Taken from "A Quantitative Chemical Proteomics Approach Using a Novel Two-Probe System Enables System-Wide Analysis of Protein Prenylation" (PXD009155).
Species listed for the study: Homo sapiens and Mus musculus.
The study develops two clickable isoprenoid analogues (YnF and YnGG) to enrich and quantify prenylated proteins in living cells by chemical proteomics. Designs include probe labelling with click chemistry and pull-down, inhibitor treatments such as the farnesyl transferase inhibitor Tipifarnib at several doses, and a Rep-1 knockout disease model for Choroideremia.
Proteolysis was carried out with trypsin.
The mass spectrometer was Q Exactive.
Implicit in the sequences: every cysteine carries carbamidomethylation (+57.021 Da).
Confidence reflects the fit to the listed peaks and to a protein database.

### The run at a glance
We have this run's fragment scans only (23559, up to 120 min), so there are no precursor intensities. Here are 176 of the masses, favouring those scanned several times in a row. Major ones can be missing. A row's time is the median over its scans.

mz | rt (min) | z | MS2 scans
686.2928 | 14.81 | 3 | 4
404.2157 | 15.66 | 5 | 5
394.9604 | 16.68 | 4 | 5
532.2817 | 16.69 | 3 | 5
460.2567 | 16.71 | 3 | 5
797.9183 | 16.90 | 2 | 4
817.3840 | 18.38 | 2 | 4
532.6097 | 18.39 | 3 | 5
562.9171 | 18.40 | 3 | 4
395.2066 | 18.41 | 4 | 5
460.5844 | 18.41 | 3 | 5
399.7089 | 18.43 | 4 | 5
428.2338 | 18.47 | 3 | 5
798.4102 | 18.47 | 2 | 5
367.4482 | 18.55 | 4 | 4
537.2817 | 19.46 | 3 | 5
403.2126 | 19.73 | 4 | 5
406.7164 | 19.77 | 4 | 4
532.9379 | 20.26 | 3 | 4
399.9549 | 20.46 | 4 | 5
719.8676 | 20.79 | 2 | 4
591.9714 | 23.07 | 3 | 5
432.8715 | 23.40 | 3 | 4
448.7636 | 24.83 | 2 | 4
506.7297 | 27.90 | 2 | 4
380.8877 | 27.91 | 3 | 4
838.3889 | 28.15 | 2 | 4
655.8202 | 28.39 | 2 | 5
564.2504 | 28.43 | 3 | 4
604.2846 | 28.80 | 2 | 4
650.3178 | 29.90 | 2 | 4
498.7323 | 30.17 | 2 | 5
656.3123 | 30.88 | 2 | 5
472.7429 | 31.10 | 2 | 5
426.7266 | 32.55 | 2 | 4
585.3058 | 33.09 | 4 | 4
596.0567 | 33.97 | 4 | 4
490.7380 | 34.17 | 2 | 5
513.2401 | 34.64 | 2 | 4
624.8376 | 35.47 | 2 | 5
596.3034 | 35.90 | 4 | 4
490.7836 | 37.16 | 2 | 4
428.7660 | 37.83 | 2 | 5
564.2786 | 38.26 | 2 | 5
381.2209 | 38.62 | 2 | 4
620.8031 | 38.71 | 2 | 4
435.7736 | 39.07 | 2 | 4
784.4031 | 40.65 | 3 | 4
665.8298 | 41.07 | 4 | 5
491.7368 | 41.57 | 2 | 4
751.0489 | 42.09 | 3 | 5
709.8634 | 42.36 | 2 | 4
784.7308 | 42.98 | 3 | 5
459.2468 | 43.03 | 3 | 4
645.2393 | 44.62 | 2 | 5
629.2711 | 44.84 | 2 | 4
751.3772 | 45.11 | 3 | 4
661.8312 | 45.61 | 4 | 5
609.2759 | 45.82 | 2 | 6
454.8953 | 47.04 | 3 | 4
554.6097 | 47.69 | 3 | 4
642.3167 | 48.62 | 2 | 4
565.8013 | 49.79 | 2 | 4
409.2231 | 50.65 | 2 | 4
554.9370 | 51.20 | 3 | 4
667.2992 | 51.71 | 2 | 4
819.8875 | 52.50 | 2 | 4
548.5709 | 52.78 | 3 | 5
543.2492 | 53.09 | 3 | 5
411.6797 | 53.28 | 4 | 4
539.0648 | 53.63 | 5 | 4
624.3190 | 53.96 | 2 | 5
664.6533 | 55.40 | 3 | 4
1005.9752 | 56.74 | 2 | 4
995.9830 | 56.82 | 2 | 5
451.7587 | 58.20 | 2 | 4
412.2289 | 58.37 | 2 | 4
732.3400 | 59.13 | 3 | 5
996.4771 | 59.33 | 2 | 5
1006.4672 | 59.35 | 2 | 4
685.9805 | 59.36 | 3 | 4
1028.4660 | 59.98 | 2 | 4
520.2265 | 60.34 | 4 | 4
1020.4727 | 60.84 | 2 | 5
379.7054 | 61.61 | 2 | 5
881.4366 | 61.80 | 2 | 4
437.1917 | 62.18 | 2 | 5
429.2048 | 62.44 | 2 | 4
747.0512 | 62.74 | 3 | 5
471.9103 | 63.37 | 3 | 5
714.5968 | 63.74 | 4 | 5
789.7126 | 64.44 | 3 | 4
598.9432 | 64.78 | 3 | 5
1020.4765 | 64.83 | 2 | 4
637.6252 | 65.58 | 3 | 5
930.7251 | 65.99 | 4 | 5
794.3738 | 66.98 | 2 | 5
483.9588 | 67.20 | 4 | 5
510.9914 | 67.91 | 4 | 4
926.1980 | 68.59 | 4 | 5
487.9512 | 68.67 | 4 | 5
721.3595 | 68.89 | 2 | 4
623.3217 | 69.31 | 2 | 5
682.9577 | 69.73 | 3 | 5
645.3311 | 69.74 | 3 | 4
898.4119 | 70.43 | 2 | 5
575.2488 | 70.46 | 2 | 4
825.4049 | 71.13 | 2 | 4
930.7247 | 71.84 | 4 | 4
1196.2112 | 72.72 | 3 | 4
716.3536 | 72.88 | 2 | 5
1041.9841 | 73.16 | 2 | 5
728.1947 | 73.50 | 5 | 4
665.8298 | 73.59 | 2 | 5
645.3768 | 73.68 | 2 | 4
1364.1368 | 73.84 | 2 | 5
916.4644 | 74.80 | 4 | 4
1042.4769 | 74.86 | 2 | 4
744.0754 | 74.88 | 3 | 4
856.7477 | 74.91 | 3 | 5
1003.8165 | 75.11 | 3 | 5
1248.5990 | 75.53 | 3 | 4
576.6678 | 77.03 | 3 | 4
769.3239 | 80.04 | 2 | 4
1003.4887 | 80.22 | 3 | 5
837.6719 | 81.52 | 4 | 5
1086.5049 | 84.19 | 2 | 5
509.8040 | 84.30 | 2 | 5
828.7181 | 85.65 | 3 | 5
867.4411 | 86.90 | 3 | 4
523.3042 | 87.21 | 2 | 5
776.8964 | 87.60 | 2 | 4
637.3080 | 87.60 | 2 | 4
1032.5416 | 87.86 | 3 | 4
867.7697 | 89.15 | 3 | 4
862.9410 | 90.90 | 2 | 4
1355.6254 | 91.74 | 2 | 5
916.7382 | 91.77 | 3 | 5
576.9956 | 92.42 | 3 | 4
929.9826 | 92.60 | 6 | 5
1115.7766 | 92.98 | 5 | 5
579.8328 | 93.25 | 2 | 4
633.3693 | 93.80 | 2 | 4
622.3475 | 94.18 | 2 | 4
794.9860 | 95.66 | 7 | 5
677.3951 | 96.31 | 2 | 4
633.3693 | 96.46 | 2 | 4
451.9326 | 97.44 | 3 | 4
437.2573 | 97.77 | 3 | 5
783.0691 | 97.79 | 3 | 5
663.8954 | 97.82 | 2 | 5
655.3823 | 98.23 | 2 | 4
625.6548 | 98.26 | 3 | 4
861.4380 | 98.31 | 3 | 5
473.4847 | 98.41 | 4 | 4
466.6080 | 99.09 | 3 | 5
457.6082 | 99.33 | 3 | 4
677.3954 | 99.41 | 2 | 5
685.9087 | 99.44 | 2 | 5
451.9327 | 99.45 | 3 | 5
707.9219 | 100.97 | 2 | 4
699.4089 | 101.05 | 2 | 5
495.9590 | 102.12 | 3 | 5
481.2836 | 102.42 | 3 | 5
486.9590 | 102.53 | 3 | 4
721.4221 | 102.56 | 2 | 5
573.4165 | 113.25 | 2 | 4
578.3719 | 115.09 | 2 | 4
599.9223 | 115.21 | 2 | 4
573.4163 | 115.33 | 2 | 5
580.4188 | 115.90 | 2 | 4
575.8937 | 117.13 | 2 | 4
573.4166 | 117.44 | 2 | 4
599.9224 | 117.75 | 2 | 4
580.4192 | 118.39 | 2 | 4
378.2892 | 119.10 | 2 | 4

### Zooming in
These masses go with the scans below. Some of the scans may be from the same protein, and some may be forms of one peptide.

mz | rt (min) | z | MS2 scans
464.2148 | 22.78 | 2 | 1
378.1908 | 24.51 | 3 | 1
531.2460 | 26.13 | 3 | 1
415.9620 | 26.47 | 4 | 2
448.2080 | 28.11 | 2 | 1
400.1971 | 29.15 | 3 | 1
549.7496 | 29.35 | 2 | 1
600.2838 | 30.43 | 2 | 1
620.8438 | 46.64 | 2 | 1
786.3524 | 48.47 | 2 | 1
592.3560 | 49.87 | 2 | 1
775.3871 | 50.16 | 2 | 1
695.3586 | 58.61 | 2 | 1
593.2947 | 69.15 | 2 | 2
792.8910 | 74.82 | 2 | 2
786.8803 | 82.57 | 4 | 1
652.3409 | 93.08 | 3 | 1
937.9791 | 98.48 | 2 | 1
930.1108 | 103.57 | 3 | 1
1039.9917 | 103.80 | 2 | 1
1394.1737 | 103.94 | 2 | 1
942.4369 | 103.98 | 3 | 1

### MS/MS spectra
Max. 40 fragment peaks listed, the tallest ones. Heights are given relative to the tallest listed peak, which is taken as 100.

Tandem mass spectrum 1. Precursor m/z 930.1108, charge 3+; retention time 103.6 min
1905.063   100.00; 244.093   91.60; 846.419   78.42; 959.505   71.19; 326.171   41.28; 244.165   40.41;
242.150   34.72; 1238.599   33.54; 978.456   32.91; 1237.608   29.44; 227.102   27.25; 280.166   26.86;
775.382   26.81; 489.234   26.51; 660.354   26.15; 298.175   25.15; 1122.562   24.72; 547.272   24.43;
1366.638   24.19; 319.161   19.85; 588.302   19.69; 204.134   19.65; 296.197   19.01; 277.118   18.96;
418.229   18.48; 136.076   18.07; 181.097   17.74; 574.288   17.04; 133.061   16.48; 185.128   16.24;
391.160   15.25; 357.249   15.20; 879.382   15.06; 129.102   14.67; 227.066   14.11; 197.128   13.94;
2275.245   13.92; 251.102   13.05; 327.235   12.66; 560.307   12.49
Best match: DQFPEVYVPTVFEN[Deamidated]YIADIEVDGK, probability 0.98
Marked peaks: {"129.10": "y1-H2O", "136.08": "imm Y", "185.13": "internal IA", "197.13": "internal VP", "204.13": "y2", "227.07": "b2-NH3", "227.10": "internal PE", "244.09": "b2", "277.12": "internal FE", "280.17": "internal VPT-H2O", "298.18": "internal VPT", "319.16": "y3", "326.17": "internal PEV", "391.16": "b3", "418.23": "y4", "489.23": "internal PEVY", "547.27": "y5", "574.29": "internal PTVFE", "588.30": "internal PEVYV", "660.35": "y6", "775.38": "y7", "846.42": "y8", "879.38": "b7", "959.51": "y9", "978.46": "b8", "1122.56": "y10", "1366.64": "y12"}

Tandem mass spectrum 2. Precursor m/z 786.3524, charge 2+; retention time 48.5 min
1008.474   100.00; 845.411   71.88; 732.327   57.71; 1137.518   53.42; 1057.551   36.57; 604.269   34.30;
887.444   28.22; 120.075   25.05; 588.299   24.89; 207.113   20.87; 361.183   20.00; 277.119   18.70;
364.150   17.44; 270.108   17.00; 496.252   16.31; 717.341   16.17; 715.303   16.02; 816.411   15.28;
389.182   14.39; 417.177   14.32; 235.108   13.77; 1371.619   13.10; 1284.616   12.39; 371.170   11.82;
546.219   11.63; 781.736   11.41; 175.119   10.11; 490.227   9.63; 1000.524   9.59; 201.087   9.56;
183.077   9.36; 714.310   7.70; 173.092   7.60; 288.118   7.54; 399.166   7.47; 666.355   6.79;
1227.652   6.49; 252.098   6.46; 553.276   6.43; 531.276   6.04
Best match: EASFEYLQNEGER, probability 0.99
Marked peaks: {"173.09": "a2", "175.12": "y1", "183.08": "b2-H2O", "201.09": "b2", "207.11": "internal SF-CO", "235.11": "internal SF", "270.11": "b3-H2O", "277.12": "internal FE", "288.12": "b3", "361.18": "y3", "364.15": "internal SFE", "417.18": "b4-H2O", "490.23": "y4", "546.22": "b5-H2O", "604.27": "y5", "714.31": "y6-H2O", "715.30": "y6-NH3", "732.33": "y6", "845.41": "y7", "1008.47": "y8", "1137.52": "y9", "1371.62": "y11"}
Probable second peptide in the scan: GAGTGGLGLAVEGPSEAK/2 at m/z 785.91, with y5 531.28, y6 588.30, y7 717.34, y8 816.41, y9 887.44, y10 1000.52, y11 1057.55, y13 1227.65

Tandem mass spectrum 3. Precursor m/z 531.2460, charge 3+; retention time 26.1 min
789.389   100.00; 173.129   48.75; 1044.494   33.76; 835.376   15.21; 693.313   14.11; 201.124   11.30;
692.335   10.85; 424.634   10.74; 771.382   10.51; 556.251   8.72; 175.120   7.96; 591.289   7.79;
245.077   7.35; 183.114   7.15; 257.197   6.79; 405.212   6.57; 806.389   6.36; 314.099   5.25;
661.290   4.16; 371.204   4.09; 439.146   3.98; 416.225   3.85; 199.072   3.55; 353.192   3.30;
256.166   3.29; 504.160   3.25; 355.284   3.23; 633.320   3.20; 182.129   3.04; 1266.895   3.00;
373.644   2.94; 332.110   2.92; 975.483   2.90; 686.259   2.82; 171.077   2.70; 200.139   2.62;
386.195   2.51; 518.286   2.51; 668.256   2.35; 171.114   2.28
Best match: TVGDDESVPTGYHSK, probability 0.90
Marked peaks: {"173.13": "a2", "183.11": "b2-H2O", "201.12": "b2", "245.08": "internal DE", "314.10": "internal DES-H2O", "332.11": "internal DES", "353.19": "y3-H2O", "371.20": "y3", "386.20": "y7-H2O 2+", "556.25": "internal PTGYH", "591.29": "y5", "686.26": "b7-H2O", "692.34": "y6", "771.38": "y7-H2O", "789.39": "y7", "975.48": "y9"}

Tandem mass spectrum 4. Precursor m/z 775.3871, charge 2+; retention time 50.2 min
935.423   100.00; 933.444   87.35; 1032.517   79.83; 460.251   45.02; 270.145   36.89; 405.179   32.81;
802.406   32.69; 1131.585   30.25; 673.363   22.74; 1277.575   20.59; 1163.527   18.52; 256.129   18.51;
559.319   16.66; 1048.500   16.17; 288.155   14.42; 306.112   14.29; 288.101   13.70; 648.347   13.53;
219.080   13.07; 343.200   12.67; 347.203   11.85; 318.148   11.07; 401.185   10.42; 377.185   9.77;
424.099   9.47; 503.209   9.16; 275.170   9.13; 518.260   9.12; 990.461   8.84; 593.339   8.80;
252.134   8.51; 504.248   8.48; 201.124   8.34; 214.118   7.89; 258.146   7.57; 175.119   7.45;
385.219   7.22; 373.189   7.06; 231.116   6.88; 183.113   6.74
Best match: ISSMVVMENVGQQK, probability 0.99
Marked peaks: {"183.11": "b2-H2O", "201.12": "b2", "214.12": "internal NV", "219.08": "internal SM", "231.12": "internal MV", "258.15": "y2-NH3", "270.15": "b3-H2O", "275.17": "y2", "288.10": "internal SSM-H2O", "288.16": "b3", "306.11": "internal SSM", "318.15": "internal SMV", "385.22": "y3-H2O", "401.19": "b4-H2O", "405.18": "internal SSMV", "460.25": "y4", "518.26": "b5", "559.32": "y5", "673.36": "y6", "802.41": "y7", "933.44": "y8", "1032.52": "y9", "1131.59": "y10"}

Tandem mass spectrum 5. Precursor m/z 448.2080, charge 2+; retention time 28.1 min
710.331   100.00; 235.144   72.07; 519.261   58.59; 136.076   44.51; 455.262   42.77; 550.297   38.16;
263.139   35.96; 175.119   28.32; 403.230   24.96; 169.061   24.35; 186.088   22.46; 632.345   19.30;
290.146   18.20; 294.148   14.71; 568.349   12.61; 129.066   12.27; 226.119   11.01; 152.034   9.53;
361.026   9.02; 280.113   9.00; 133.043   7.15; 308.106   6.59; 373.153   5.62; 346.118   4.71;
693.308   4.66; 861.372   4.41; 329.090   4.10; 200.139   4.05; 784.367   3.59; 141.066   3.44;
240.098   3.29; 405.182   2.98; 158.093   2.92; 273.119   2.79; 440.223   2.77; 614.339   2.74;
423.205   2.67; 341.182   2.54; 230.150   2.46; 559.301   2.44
Best match: ANCEFVR, probability 0.65
Marked peaks: {"133.04": "imm C(cam)", "158.09": "a2", "169.06": "b2-NH3", "175.12": "y1", "186.09": "b2", "329.09": "b3-NH3", "346.12": "b3", "550.30": "y4", "693.31": "y5-NH3", "710.33": "y5"}

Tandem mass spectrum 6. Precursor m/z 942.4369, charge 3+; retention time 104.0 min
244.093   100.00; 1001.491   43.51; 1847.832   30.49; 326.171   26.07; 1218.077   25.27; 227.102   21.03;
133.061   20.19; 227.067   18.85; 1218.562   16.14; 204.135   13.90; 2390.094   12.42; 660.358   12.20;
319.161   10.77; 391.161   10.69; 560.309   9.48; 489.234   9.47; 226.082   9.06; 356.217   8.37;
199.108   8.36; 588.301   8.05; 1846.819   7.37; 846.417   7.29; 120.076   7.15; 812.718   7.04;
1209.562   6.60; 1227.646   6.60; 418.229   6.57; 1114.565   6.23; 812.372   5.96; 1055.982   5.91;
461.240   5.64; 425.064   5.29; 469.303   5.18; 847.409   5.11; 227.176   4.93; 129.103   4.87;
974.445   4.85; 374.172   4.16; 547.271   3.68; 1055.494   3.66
Best match: DQFPEVYVPTVFENYIADIEVDGK, carrying a potassium ion in place of a proton (+37.956 Da) at an undetermined site, probability 0.40
Marked peaks: {"129.10": "y1-H2O", "199.11": "internal PT", "204.14": "y2", "226.08": "b2-H2O", "227.07": "b2-NH3", "227.10": "internal PE", "244.09": "b2", "319.16": "y3", "326.17": "internal PEV", "374.17": "internal FPE", "391.16": "b3", "418.23": "y4", "461.24": "internal YVPT", "489.23": "internal PEVY", "547.27": "y5", "588.30": "internal PEVYV", "660.36": "y6", "846.42": "y8", "1055.49": "y18 2+", "1209.56": "y21-NH3 2+", "1218.08": "y21 2+", "1847.83": "y16"}

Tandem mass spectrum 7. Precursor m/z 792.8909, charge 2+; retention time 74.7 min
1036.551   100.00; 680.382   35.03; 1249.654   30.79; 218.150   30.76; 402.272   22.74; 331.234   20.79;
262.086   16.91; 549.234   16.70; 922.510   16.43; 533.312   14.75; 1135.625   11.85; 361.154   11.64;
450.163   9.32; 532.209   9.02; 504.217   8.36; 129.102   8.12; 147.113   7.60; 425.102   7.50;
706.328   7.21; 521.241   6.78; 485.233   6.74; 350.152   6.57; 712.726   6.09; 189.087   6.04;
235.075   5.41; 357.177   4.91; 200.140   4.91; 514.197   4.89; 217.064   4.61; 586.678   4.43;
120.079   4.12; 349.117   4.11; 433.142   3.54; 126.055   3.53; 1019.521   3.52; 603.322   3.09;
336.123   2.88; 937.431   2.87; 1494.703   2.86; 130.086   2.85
Best match: TSM[Oxidation]NVNEIFMAIAK, probability 0.99
Marked peaks: {"120.08": "imm F", "129.10": "y1-H2O", "130.09": "y1-NH3", "147.11": "y1", "189.09": "b2", "200.14": "y2-H2O", "217.06": "internal SM[Oxidation]-H2O", "218.15": "y2", "235.08": "internal SM[Oxidation]", "262.09": "internal M[Oxidation]N", "331.23": "y3", "336.12": "b3", "349.12": "internal SM[Oxidation]N", "350.15": "internal FMA", "357.18": "internal NEI", "361.15": "internal M[Oxidation]NV", "402.27": "y4", "433.14": "b4-NH3", "450.16": "b4", "485.23": "b5-CH4SO", "521.24": "a5", "532.21": "b5-NH3", "533.31": "y5", "549.23": "b5", "680.38": "y6", "922.51": "y8", "1019.52": "y9-NH3", "1036.55": "y9", "1135.63": "y10", "1249.65": "y11"}

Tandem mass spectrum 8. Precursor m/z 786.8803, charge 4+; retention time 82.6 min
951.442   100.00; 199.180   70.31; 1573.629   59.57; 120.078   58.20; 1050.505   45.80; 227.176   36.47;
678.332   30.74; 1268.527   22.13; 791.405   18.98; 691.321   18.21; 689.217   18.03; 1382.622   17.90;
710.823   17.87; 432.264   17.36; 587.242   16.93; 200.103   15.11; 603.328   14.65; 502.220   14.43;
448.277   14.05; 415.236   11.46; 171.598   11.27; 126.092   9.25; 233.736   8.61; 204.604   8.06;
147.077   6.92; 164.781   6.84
Best match: GQFHEFQESTIGAAFLTQTVCLDDTTVK picked at isotope +1, probability 0.60
Marked peaks: {"120.08": "imm F", "200.10": "internal GAA", "448.28": "y4", "502.22": "b8 2+", "587.24": "b10-H2O 2+", "678.33": "y6", "791.41": "y7", "951.44": "y8", "1050.51": "y9"}

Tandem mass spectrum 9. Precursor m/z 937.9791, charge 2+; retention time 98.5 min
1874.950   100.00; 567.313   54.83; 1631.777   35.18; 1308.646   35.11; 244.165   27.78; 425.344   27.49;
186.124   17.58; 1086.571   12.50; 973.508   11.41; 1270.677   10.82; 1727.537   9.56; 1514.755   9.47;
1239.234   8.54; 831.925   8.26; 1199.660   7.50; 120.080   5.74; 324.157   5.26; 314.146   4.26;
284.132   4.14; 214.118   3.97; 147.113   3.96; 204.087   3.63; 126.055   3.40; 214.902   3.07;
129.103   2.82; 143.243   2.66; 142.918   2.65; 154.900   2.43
Best match: NVFDEAILAALEPPEPK + a sodium ion in place of a proton (+21.982 Da) (site open), probability 0.90
Marked peaks: {"120.08": "imm F", "129.10": "y1-H2O", "147.11": "y1", "186.12": "a2", "214.12": "b2", "244.17": "y2", "324.16": "internal PPE", "567.31": "y5", "973.51": "b9", "1086.57": "y10", "1199.66": "y11", "1270.68": "y12", "1308.65": "b12", "1514.76": "y14", "1631.78": "b15", "1874.95": "prec"}

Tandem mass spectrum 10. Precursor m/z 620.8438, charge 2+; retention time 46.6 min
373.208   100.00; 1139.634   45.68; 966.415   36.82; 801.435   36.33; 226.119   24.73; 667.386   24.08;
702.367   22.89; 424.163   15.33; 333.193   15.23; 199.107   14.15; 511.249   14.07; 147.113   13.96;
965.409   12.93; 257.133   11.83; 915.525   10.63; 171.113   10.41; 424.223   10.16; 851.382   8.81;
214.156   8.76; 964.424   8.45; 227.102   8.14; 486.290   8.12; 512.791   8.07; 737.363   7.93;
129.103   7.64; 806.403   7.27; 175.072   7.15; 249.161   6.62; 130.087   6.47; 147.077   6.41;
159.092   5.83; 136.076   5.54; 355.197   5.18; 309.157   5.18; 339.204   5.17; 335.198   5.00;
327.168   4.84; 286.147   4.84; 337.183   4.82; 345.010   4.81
Best match: TPQLVSEIPEK, probability 0.99
Marked peaks: {"129.10": "y1-H2O", "130.09": "y1-NH3", "147.11": "y1", "171.11": "a2", "199.11": "b2", "226.12": "internal PQ", "227.10": "internal PE", "309.16": "b3-H2O", "327.17": "b3", "339.20": "internal PQL", "355.20": "y3-H2O", "373.21": "y3", "486.29": "y4", "512.79": "y9-H2O 2+", "702.37": "y6", "801.44": "y7", "1139.63": "y10"}

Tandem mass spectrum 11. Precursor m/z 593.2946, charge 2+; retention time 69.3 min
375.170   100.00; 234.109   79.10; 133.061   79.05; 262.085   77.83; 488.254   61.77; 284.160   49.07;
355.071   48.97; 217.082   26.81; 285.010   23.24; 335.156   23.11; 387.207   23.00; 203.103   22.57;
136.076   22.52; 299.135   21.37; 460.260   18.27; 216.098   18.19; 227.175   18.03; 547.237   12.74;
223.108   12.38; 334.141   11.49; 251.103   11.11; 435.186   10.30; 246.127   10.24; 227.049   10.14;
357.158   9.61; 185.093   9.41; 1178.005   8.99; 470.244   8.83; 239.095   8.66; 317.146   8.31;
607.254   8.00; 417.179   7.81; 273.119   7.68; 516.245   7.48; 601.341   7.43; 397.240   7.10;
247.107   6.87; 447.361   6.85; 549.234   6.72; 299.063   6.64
Best match: TCLLISYTTN, probability 0.99
Marked peaks: {"133.06": "y1", "136.08": "imm Y", "185.09": "internal TT-H2O", "203.10": "internal TT", "216.10": "y2-H2O", "217.08": "y2-NH3", "223.11": "internal SY-CO", "227.18": "internal LL", "234.11": "y2", "251.10": "internal SY", "262.09": "b2", "317.15": "y3-H2O", "335.16": "y3", "357.16": "b3-H2O", "375.17": "b3", "387.21": "internal CLL", "460.26": "a4", "470.24": "b4-H2O", "488.25": "b4", "601.34": "b5"}

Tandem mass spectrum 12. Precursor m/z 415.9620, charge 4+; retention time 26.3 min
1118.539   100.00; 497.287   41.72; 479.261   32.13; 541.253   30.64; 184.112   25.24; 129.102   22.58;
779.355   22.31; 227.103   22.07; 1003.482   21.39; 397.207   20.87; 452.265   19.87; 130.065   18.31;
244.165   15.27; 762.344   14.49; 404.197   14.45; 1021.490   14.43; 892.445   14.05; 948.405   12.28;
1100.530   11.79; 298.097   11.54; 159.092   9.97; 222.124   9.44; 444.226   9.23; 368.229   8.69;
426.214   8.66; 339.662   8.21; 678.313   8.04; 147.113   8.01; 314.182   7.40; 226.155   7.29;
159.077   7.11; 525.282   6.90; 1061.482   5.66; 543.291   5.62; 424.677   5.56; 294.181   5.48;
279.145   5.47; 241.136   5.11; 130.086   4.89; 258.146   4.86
Best match: EKWVPEITHHCPK, probability 0.99
Marked peaks: {"129.10": "y1-H2O", "130.09": "y1-NH3", "147.11": "y1", "159.09": "imm W", "226.16": "y2-H2O", "227.10": "internal PE", "244.17": "y2", "258.15": "b2", "298.10": "internal HC", "339.66": "y5 2+", "404.20": "y3", "426.21": "b3-H2O", "444.23": "b3", "525.28": "b4-H2O", "541.25": "y4", "543.29": "b4", "678.31": "y5", "762.34": "y6-NH3", "779.36": "y6", "892.45": "y7", "1003.48": "y8-H2O", "1021.49": "y8", "1100.53": "y9-H2O", "1118.54": "y9"}

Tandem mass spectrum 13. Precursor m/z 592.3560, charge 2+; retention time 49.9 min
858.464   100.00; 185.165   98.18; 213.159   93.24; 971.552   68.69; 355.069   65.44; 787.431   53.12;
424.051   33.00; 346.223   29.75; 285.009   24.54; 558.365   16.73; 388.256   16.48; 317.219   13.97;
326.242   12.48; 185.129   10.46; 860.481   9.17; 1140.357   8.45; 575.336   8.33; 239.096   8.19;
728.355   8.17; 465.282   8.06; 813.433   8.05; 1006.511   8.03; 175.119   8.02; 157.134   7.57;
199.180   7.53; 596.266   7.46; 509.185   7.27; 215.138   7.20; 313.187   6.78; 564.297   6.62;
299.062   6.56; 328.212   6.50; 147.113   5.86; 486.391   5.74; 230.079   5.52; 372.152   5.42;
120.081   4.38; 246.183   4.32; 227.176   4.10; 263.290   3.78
Best match: VLIANN[Deamidated]GIAAVK, probability 0.85; alternatively VLIAN[Deamidated]NGIAAVK, probability 0.10
The doubt is over which residue is modified.
Marked peaks for the leading candidate: {"147.11": "y1", "157.13": "internal IA-CO", "185.13": "internal IA", "185.17": "a2", "199.18": "internal LI-CO", "213.16": "b2", "227.18": "internal LI", "230.08": "internal NN[Deamidated]", "246.18": "y2", "313.19": "internal GIAA", "317.22": "y3", "326.24": "b3", "388.26": "y4", "558.37": "y6", "787.43": "y8", "858.46": "y9", "971.55": "y10"}

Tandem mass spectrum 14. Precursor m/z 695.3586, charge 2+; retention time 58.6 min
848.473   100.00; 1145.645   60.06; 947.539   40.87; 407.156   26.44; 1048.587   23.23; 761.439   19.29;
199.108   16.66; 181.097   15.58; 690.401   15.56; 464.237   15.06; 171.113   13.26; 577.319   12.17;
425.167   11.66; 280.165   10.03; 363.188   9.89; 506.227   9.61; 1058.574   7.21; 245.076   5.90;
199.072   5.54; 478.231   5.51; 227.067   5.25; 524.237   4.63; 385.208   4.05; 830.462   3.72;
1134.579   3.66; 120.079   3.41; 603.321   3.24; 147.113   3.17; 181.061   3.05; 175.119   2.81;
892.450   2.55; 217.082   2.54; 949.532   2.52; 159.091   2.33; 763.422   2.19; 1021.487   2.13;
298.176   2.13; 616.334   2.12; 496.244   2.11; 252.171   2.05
Best match: EDPTVSALLTSEK, probability 0.99
Marked peaks: {"147.11": "y1", "171.11": "internal PT-CO", "181.10": "internal PT-H2O", "199.11": "internal PT", "217.08": "a2", "227.07": "b2-H2O", "245.08": "b2", "280.17": "internal PTV-H2O", "298.18": "internal PTV", "363.19": "y3", "385.21": "internal PTVS", "425.17": "b4-H2O", "464.24": "y4", "524.24": "b5-H2O", "577.32": "y5", "690.40": "y6", "761.44": "y7", "830.46": "y8-H2O", "848.47": "y8", "947.54": "y9", "1048.59": "y10", "1145.65": "y11"}

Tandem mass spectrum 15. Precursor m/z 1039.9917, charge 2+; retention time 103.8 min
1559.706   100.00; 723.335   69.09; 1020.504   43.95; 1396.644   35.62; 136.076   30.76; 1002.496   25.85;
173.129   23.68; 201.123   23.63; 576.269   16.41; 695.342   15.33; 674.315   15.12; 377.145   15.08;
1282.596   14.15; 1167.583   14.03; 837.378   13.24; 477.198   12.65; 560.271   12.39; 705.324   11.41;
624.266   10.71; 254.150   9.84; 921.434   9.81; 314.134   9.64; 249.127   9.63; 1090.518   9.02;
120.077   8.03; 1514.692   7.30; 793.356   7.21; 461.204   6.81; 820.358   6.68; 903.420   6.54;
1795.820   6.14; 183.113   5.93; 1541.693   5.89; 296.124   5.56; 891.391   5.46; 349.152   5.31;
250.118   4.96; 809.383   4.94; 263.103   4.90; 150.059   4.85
Best match: FPSEYVPTVFDNYAVTVM, probability 0.95
Marked peaks: {"136.08": "imm Y", "150.06": "y1", "173.13": "internal TV-CO", "183.11": "internal TV-H2O", "201.12": "internal TV", "249.13": "y2", "263.10": "internal FD", "296.12": "internal PSE-H2O", "314.13": "internal PSE", "349.15": "internal NYA", "377.15": "internal FDN", "461.20": "b4", "477.20": "internal PSEY", "560.27": "internal PTVFD", "576.27": "internal PSEYV", "624.27": "b5", "674.32": "internal PTVFDN", "695.34": "a6", "705.32": "b6-H2O", "723.34": "b6", "903.42": "b8-H2O", "921.43": "b8", "1002.50": "b9-H2O", "1020.50": "b9", "1167.58": "b10", "1282.60": "b11", "1396.64": "b12", "1541.69": "b13-H2O", "1559.71": "b13"}

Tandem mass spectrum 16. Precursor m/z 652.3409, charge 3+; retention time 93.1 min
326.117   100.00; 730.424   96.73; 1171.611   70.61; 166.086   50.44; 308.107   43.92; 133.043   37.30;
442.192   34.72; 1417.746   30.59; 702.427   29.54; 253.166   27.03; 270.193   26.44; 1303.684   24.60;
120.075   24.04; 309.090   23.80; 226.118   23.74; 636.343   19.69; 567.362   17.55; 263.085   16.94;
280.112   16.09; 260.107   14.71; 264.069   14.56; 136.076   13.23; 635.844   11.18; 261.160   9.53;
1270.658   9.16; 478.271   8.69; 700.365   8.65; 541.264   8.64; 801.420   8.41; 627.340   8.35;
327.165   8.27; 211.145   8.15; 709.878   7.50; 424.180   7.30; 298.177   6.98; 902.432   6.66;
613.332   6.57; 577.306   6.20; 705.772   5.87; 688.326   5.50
Best match: LRPLSYPQTDVFLVCF, probability 0.99
Marked peaks: {"133.04": "imm C(cam)", "136.08": "imm Y", "166.09": "y1", "211.15": "internal PL", "226.12": "internal PQ", "253.17": "b2-NH3", "260.11": "internal VC", "261.16": "internal FL", "270.19": "b2", "298.18": "internal PLS", "308.11": "y2-H2O", "326.12": "y2", "327.17": "internal PQT", "442.19": "internal PQTD", "478.27": "b8 2+", "541.26": "internal PQTDV", "567.36": "b5", "577.31": "b10-H2O 2+", "635.84": "b11 2+", "688.33": "internal PQTDVF", "700.37": "b12-H2O 2+", "702.43": "a6", "730.42": "b6", "1171.61": "b10", "1417.75": "b12"}

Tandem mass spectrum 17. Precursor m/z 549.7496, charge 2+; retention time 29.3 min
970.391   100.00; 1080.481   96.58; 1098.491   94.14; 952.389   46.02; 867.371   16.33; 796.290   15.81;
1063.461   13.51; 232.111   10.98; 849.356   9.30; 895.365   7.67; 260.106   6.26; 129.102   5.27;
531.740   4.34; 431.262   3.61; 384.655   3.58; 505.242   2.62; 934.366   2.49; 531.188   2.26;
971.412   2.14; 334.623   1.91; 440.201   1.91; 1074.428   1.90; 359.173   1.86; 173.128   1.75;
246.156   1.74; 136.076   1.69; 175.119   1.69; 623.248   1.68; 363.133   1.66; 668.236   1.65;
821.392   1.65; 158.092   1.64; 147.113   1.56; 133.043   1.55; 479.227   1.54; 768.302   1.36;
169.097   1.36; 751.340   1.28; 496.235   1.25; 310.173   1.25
Best match: CVVVGDGAVGK and a calcium ion in place of two protons (+37.947 Da), position not fixed by the fragments, probability 0.90
Marked peaks: {"129.10": "y1-H2O", "133.04": "a1", "147.11": "y1", "232.11": "a2", "260.11": "b2", "359.17": "b3", "431.26": "y5", "623.25": "y7-H2O", "668.24": "b6", "768.30": "a8", "796.29": "b8", "821.39": "y9-H2O", "867.37": "a9", "895.37": "b9", "934.37": "b10-H2O", "952.39": "b10", "1098.49": "prec"}

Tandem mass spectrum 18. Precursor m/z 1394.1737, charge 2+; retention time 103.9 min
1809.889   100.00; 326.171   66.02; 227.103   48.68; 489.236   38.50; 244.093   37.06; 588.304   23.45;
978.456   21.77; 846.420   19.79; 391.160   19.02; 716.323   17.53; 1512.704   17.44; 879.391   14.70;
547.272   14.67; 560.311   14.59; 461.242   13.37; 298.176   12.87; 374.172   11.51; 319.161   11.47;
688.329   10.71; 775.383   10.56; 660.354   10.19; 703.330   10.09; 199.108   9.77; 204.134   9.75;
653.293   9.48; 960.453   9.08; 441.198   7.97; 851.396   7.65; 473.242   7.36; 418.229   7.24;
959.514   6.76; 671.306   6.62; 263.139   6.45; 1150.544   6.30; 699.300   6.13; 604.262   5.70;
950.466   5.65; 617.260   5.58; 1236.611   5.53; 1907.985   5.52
Against scan 1, this peptide measures about 0.98 Da lighter. Shared peaks include scan 1's b8, y2, y3, y4, y5, y6, y7 and y8.
Best match: DQFPEVYVPTVFENYIADIEVDGK, probability 0.99
Marked peaks: {"199.11": "internal PT", "204.13": "y2", "227.10": "internal PE", "244.09": "b2", "263.14": "internal VY", "298.18": "internal VPT", "319.16": "y3", "326.17": "internal PEV", "374.17": "internal FPE", "391.16": "b3", "418.23": "y4", "461.24": "internal YVPT", "473.24": "internal FPEV", "489.24": "internal PEVY", "547.27": "y5", "588.30": "internal PEVYV", "617.26": "b5", "660.35": "y6", "688.33": "a6", "699.30": "b6-NH3", "716.32": "b6", "775.38": "y7", "846.42": "y8", "851.40": "a7", "879.39": "b7", "950.47": "a8", "960.45": "b8-H2O", "978.46": "b8", "1236.61": "y11", "1809.89": "y16"}

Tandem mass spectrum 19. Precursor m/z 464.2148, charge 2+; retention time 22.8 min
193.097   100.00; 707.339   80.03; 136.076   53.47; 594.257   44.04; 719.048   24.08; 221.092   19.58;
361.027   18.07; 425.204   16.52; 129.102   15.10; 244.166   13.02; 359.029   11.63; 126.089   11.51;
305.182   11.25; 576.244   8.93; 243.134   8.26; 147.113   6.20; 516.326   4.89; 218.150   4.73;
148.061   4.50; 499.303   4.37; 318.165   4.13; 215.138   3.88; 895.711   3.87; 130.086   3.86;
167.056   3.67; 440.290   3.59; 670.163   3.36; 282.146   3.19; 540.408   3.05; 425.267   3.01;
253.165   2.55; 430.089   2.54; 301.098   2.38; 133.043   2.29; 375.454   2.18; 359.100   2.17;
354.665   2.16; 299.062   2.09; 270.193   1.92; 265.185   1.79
Best match: GYLECSAK, probability 0.99
Marked peaks: {"129.10": "y1-H2O", "130.09": "y1-NH3", "133.04": "imm C(cam)", "136.08": "imm Y", "147.11": "y1", "193.10": "a2", "215.14": "internal LE-CO", "218.15": "y2", "221.09": "b2", "243.13": "internal LE", "305.18": "y3", "576.24": "y5-H2O", "594.26": "y5", "707.34": "y6"}

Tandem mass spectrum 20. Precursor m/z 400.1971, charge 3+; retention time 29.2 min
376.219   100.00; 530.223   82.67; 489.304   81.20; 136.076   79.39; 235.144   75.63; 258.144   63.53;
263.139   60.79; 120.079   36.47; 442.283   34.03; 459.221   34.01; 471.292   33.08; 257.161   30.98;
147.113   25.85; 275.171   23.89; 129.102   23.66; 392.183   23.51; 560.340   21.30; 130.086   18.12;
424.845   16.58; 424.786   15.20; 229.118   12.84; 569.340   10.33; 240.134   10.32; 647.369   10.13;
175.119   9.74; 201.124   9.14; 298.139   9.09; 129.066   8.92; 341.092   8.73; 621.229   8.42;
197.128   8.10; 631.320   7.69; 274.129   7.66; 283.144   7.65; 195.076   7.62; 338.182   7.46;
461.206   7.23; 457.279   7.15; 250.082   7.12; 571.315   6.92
Best match: YVECSALTQK, probability 0.99
Marked peaks: {"129.10": "y1-H2O", "130.09": "y1-NH3", "136.08": "imm Y", "147.11": "y1", "201.12": "internal VE-CO", "229.12": "internal VE", "235.14": "a2", "257.16": "y2-H2O", "258.14": "y2-NH3", "263.14": "b2", "275.17": "y2", "376.22": "y3", "392.18": "b3", "471.29": "y4-H2O", "489.30": "y4", "560.34": "y5", "621.23": "b5-H2O", "647.37": "y6"}

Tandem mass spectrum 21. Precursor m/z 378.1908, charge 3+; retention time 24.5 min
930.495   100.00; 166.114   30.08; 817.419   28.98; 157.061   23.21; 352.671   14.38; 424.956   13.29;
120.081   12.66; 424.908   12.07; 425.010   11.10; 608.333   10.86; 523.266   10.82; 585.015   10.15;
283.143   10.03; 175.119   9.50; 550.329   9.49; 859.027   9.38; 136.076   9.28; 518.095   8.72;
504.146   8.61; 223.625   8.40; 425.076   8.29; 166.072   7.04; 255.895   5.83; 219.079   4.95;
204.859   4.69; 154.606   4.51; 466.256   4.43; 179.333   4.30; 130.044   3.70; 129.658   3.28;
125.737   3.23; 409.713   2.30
Best match: SDLLEEDRR, probability 0.99
Marked peaks: {"166.11": "y2 2+", "175.12": "y1", "223.63": "y3 2+", "352.67": "y5 2+", "523.27": "y8 2+", "817.42": "y6", "930.50": "y7"}

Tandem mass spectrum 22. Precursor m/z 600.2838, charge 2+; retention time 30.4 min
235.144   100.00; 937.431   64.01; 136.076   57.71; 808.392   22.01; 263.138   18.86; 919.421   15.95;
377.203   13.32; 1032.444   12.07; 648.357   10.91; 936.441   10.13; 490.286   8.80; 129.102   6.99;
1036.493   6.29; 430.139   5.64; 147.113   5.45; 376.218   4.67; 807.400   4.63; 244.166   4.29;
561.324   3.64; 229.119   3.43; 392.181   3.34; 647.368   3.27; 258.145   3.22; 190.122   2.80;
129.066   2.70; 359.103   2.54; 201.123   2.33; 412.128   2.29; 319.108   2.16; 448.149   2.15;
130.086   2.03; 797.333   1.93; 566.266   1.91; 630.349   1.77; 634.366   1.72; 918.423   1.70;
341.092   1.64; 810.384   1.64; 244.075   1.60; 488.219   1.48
Compared with scan 20, this peptide measures about 0.98 Da heavier. The peaks in common include scan 20's b2, b3 and y1. Shifted by that mass: scan 20's y3 to 377.20, y4 to 490.29, y5 to 561.32, y6 to 648.36.
Best match: YVECSALTQ[Deamidated]K, probability 0.98
Marked peaks: {"129.10": "y1-H2O", "130.09": "y1-NH3", "136.08": "imm Y", "147.11": "y1", "201.12": "internal VE-CO", "229.12": "internal VE", "235.14": "a2", "258.15": "y2-H2O", "263.14": "b2", "319.11": "internal CSA", "377.20": "y3", "392.18": "b3", "448.15": "internal ECSA", "490.29": "y4", "561.32": "y5", "630.35": "y6-H2O", "648.36": "y6", "808.39": "y7", "919.42": "y8-H2O", "937.43": "y8", "1036.49": "y9"}

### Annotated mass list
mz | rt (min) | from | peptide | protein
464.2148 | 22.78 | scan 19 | GYLECSAK | RHOC (or a close relative)
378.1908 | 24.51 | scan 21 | SDLLEEDRR | RAB24
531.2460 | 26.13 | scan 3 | TVGDDESVPTGYHSK | RPGR
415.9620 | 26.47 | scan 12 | EKWVPEITHHCPK | CDC42
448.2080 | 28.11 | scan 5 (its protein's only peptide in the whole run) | ANCEFVR (uncertain) | TCN2, if the peptide is right (rests on one peptide)
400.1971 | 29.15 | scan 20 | YVECSALTQK | CDC42 (or a close relative)
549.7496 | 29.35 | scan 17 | CVVVGDGAVGK and a calcium ion in place of two protons (+37.947 Da), position not fixed by the fragments | CDC42 (or a close relative)
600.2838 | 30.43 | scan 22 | YVECSALTQ[Deamidated]K | CDC42 (or a close relative)
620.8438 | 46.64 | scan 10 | TPQLVSEIPEK | RPGR
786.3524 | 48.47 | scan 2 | EASFEYLQNEGER | ACACA (or a close relative)
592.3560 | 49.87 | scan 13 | VLIANN[Deamidated]GIAAVK (site uncertain) | ACACA (or a close relative)
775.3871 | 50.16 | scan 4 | ISSMVVMENVGQQK | RECQL
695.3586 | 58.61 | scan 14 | EDPTVSALLTSEK | GSTO1
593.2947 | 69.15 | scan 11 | TCLLISYTTN | CDC42 (or a close relative)
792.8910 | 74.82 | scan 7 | TSM[Oxidation]NVNEIFMAIAK | RAB5A
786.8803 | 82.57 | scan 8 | GQFHEFQESTIGAAFLTQTVCLDDTTVK picked at isotope +1 (uncertain) | RAB5A, if the peptide is right
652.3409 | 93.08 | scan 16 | LRPLSYPQTDVFLVCF | CDC42
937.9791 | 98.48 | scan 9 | NVFDEAILAALEPPEPK, carrying a sodium ion in place of a proton (+21.982 Da) at an undetermined site | CDC42
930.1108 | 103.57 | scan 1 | DQFPEVYVPTVFEN[Deamidated]YIADIEVDGK | RHOC
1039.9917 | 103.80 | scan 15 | FPSEYVPTVFDNYAVTVM | CDC42
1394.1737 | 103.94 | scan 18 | DQFPEVYVPTVFENYIADIEVDGK | RHOC
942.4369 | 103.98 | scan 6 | DQFPEVYVPTVFENYIADIEVDGK + a potassium ion in place of a proton (+37.956 Da) (site open) (only a guess) | RHOC, if the peptide is right

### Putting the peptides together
- Scans 1, 18 and 19: 2 peptides of Rho-related GTP-binding protein RhoC (RHOC, P08134). These scans cover residues 28-51 and 155-162 of its 193 residues. 1 of the peptides could also come from a close relative. Scan 6 may belong here too.
- Scans 2 and 13: 2 peptides of Acetyl-CoA carboxylase 1 (ACACA, Q13085). These scans cover residues 121-132 and 1436-1448 of its 2346 residues. Each could also come from a close relative.
- Scans 3 and 10: 2 peptides of X-linked retinitis pigmentosa GTPase regulator (RPGR, Q92834). These scans cover residues 234-244 and 870-884 of its 1020 residues.
- Scans 9, 11, 12, 15, 16, 17, 20 and 22: 7 peptides of Cell division control protein 42 homolog (CDC42, P60953). These scans cover residues 6-26, 28-45, 67-82, 95-107, 154-163 and 167-183 of its 191 residues. 3 of the peptides could also come from a close relative.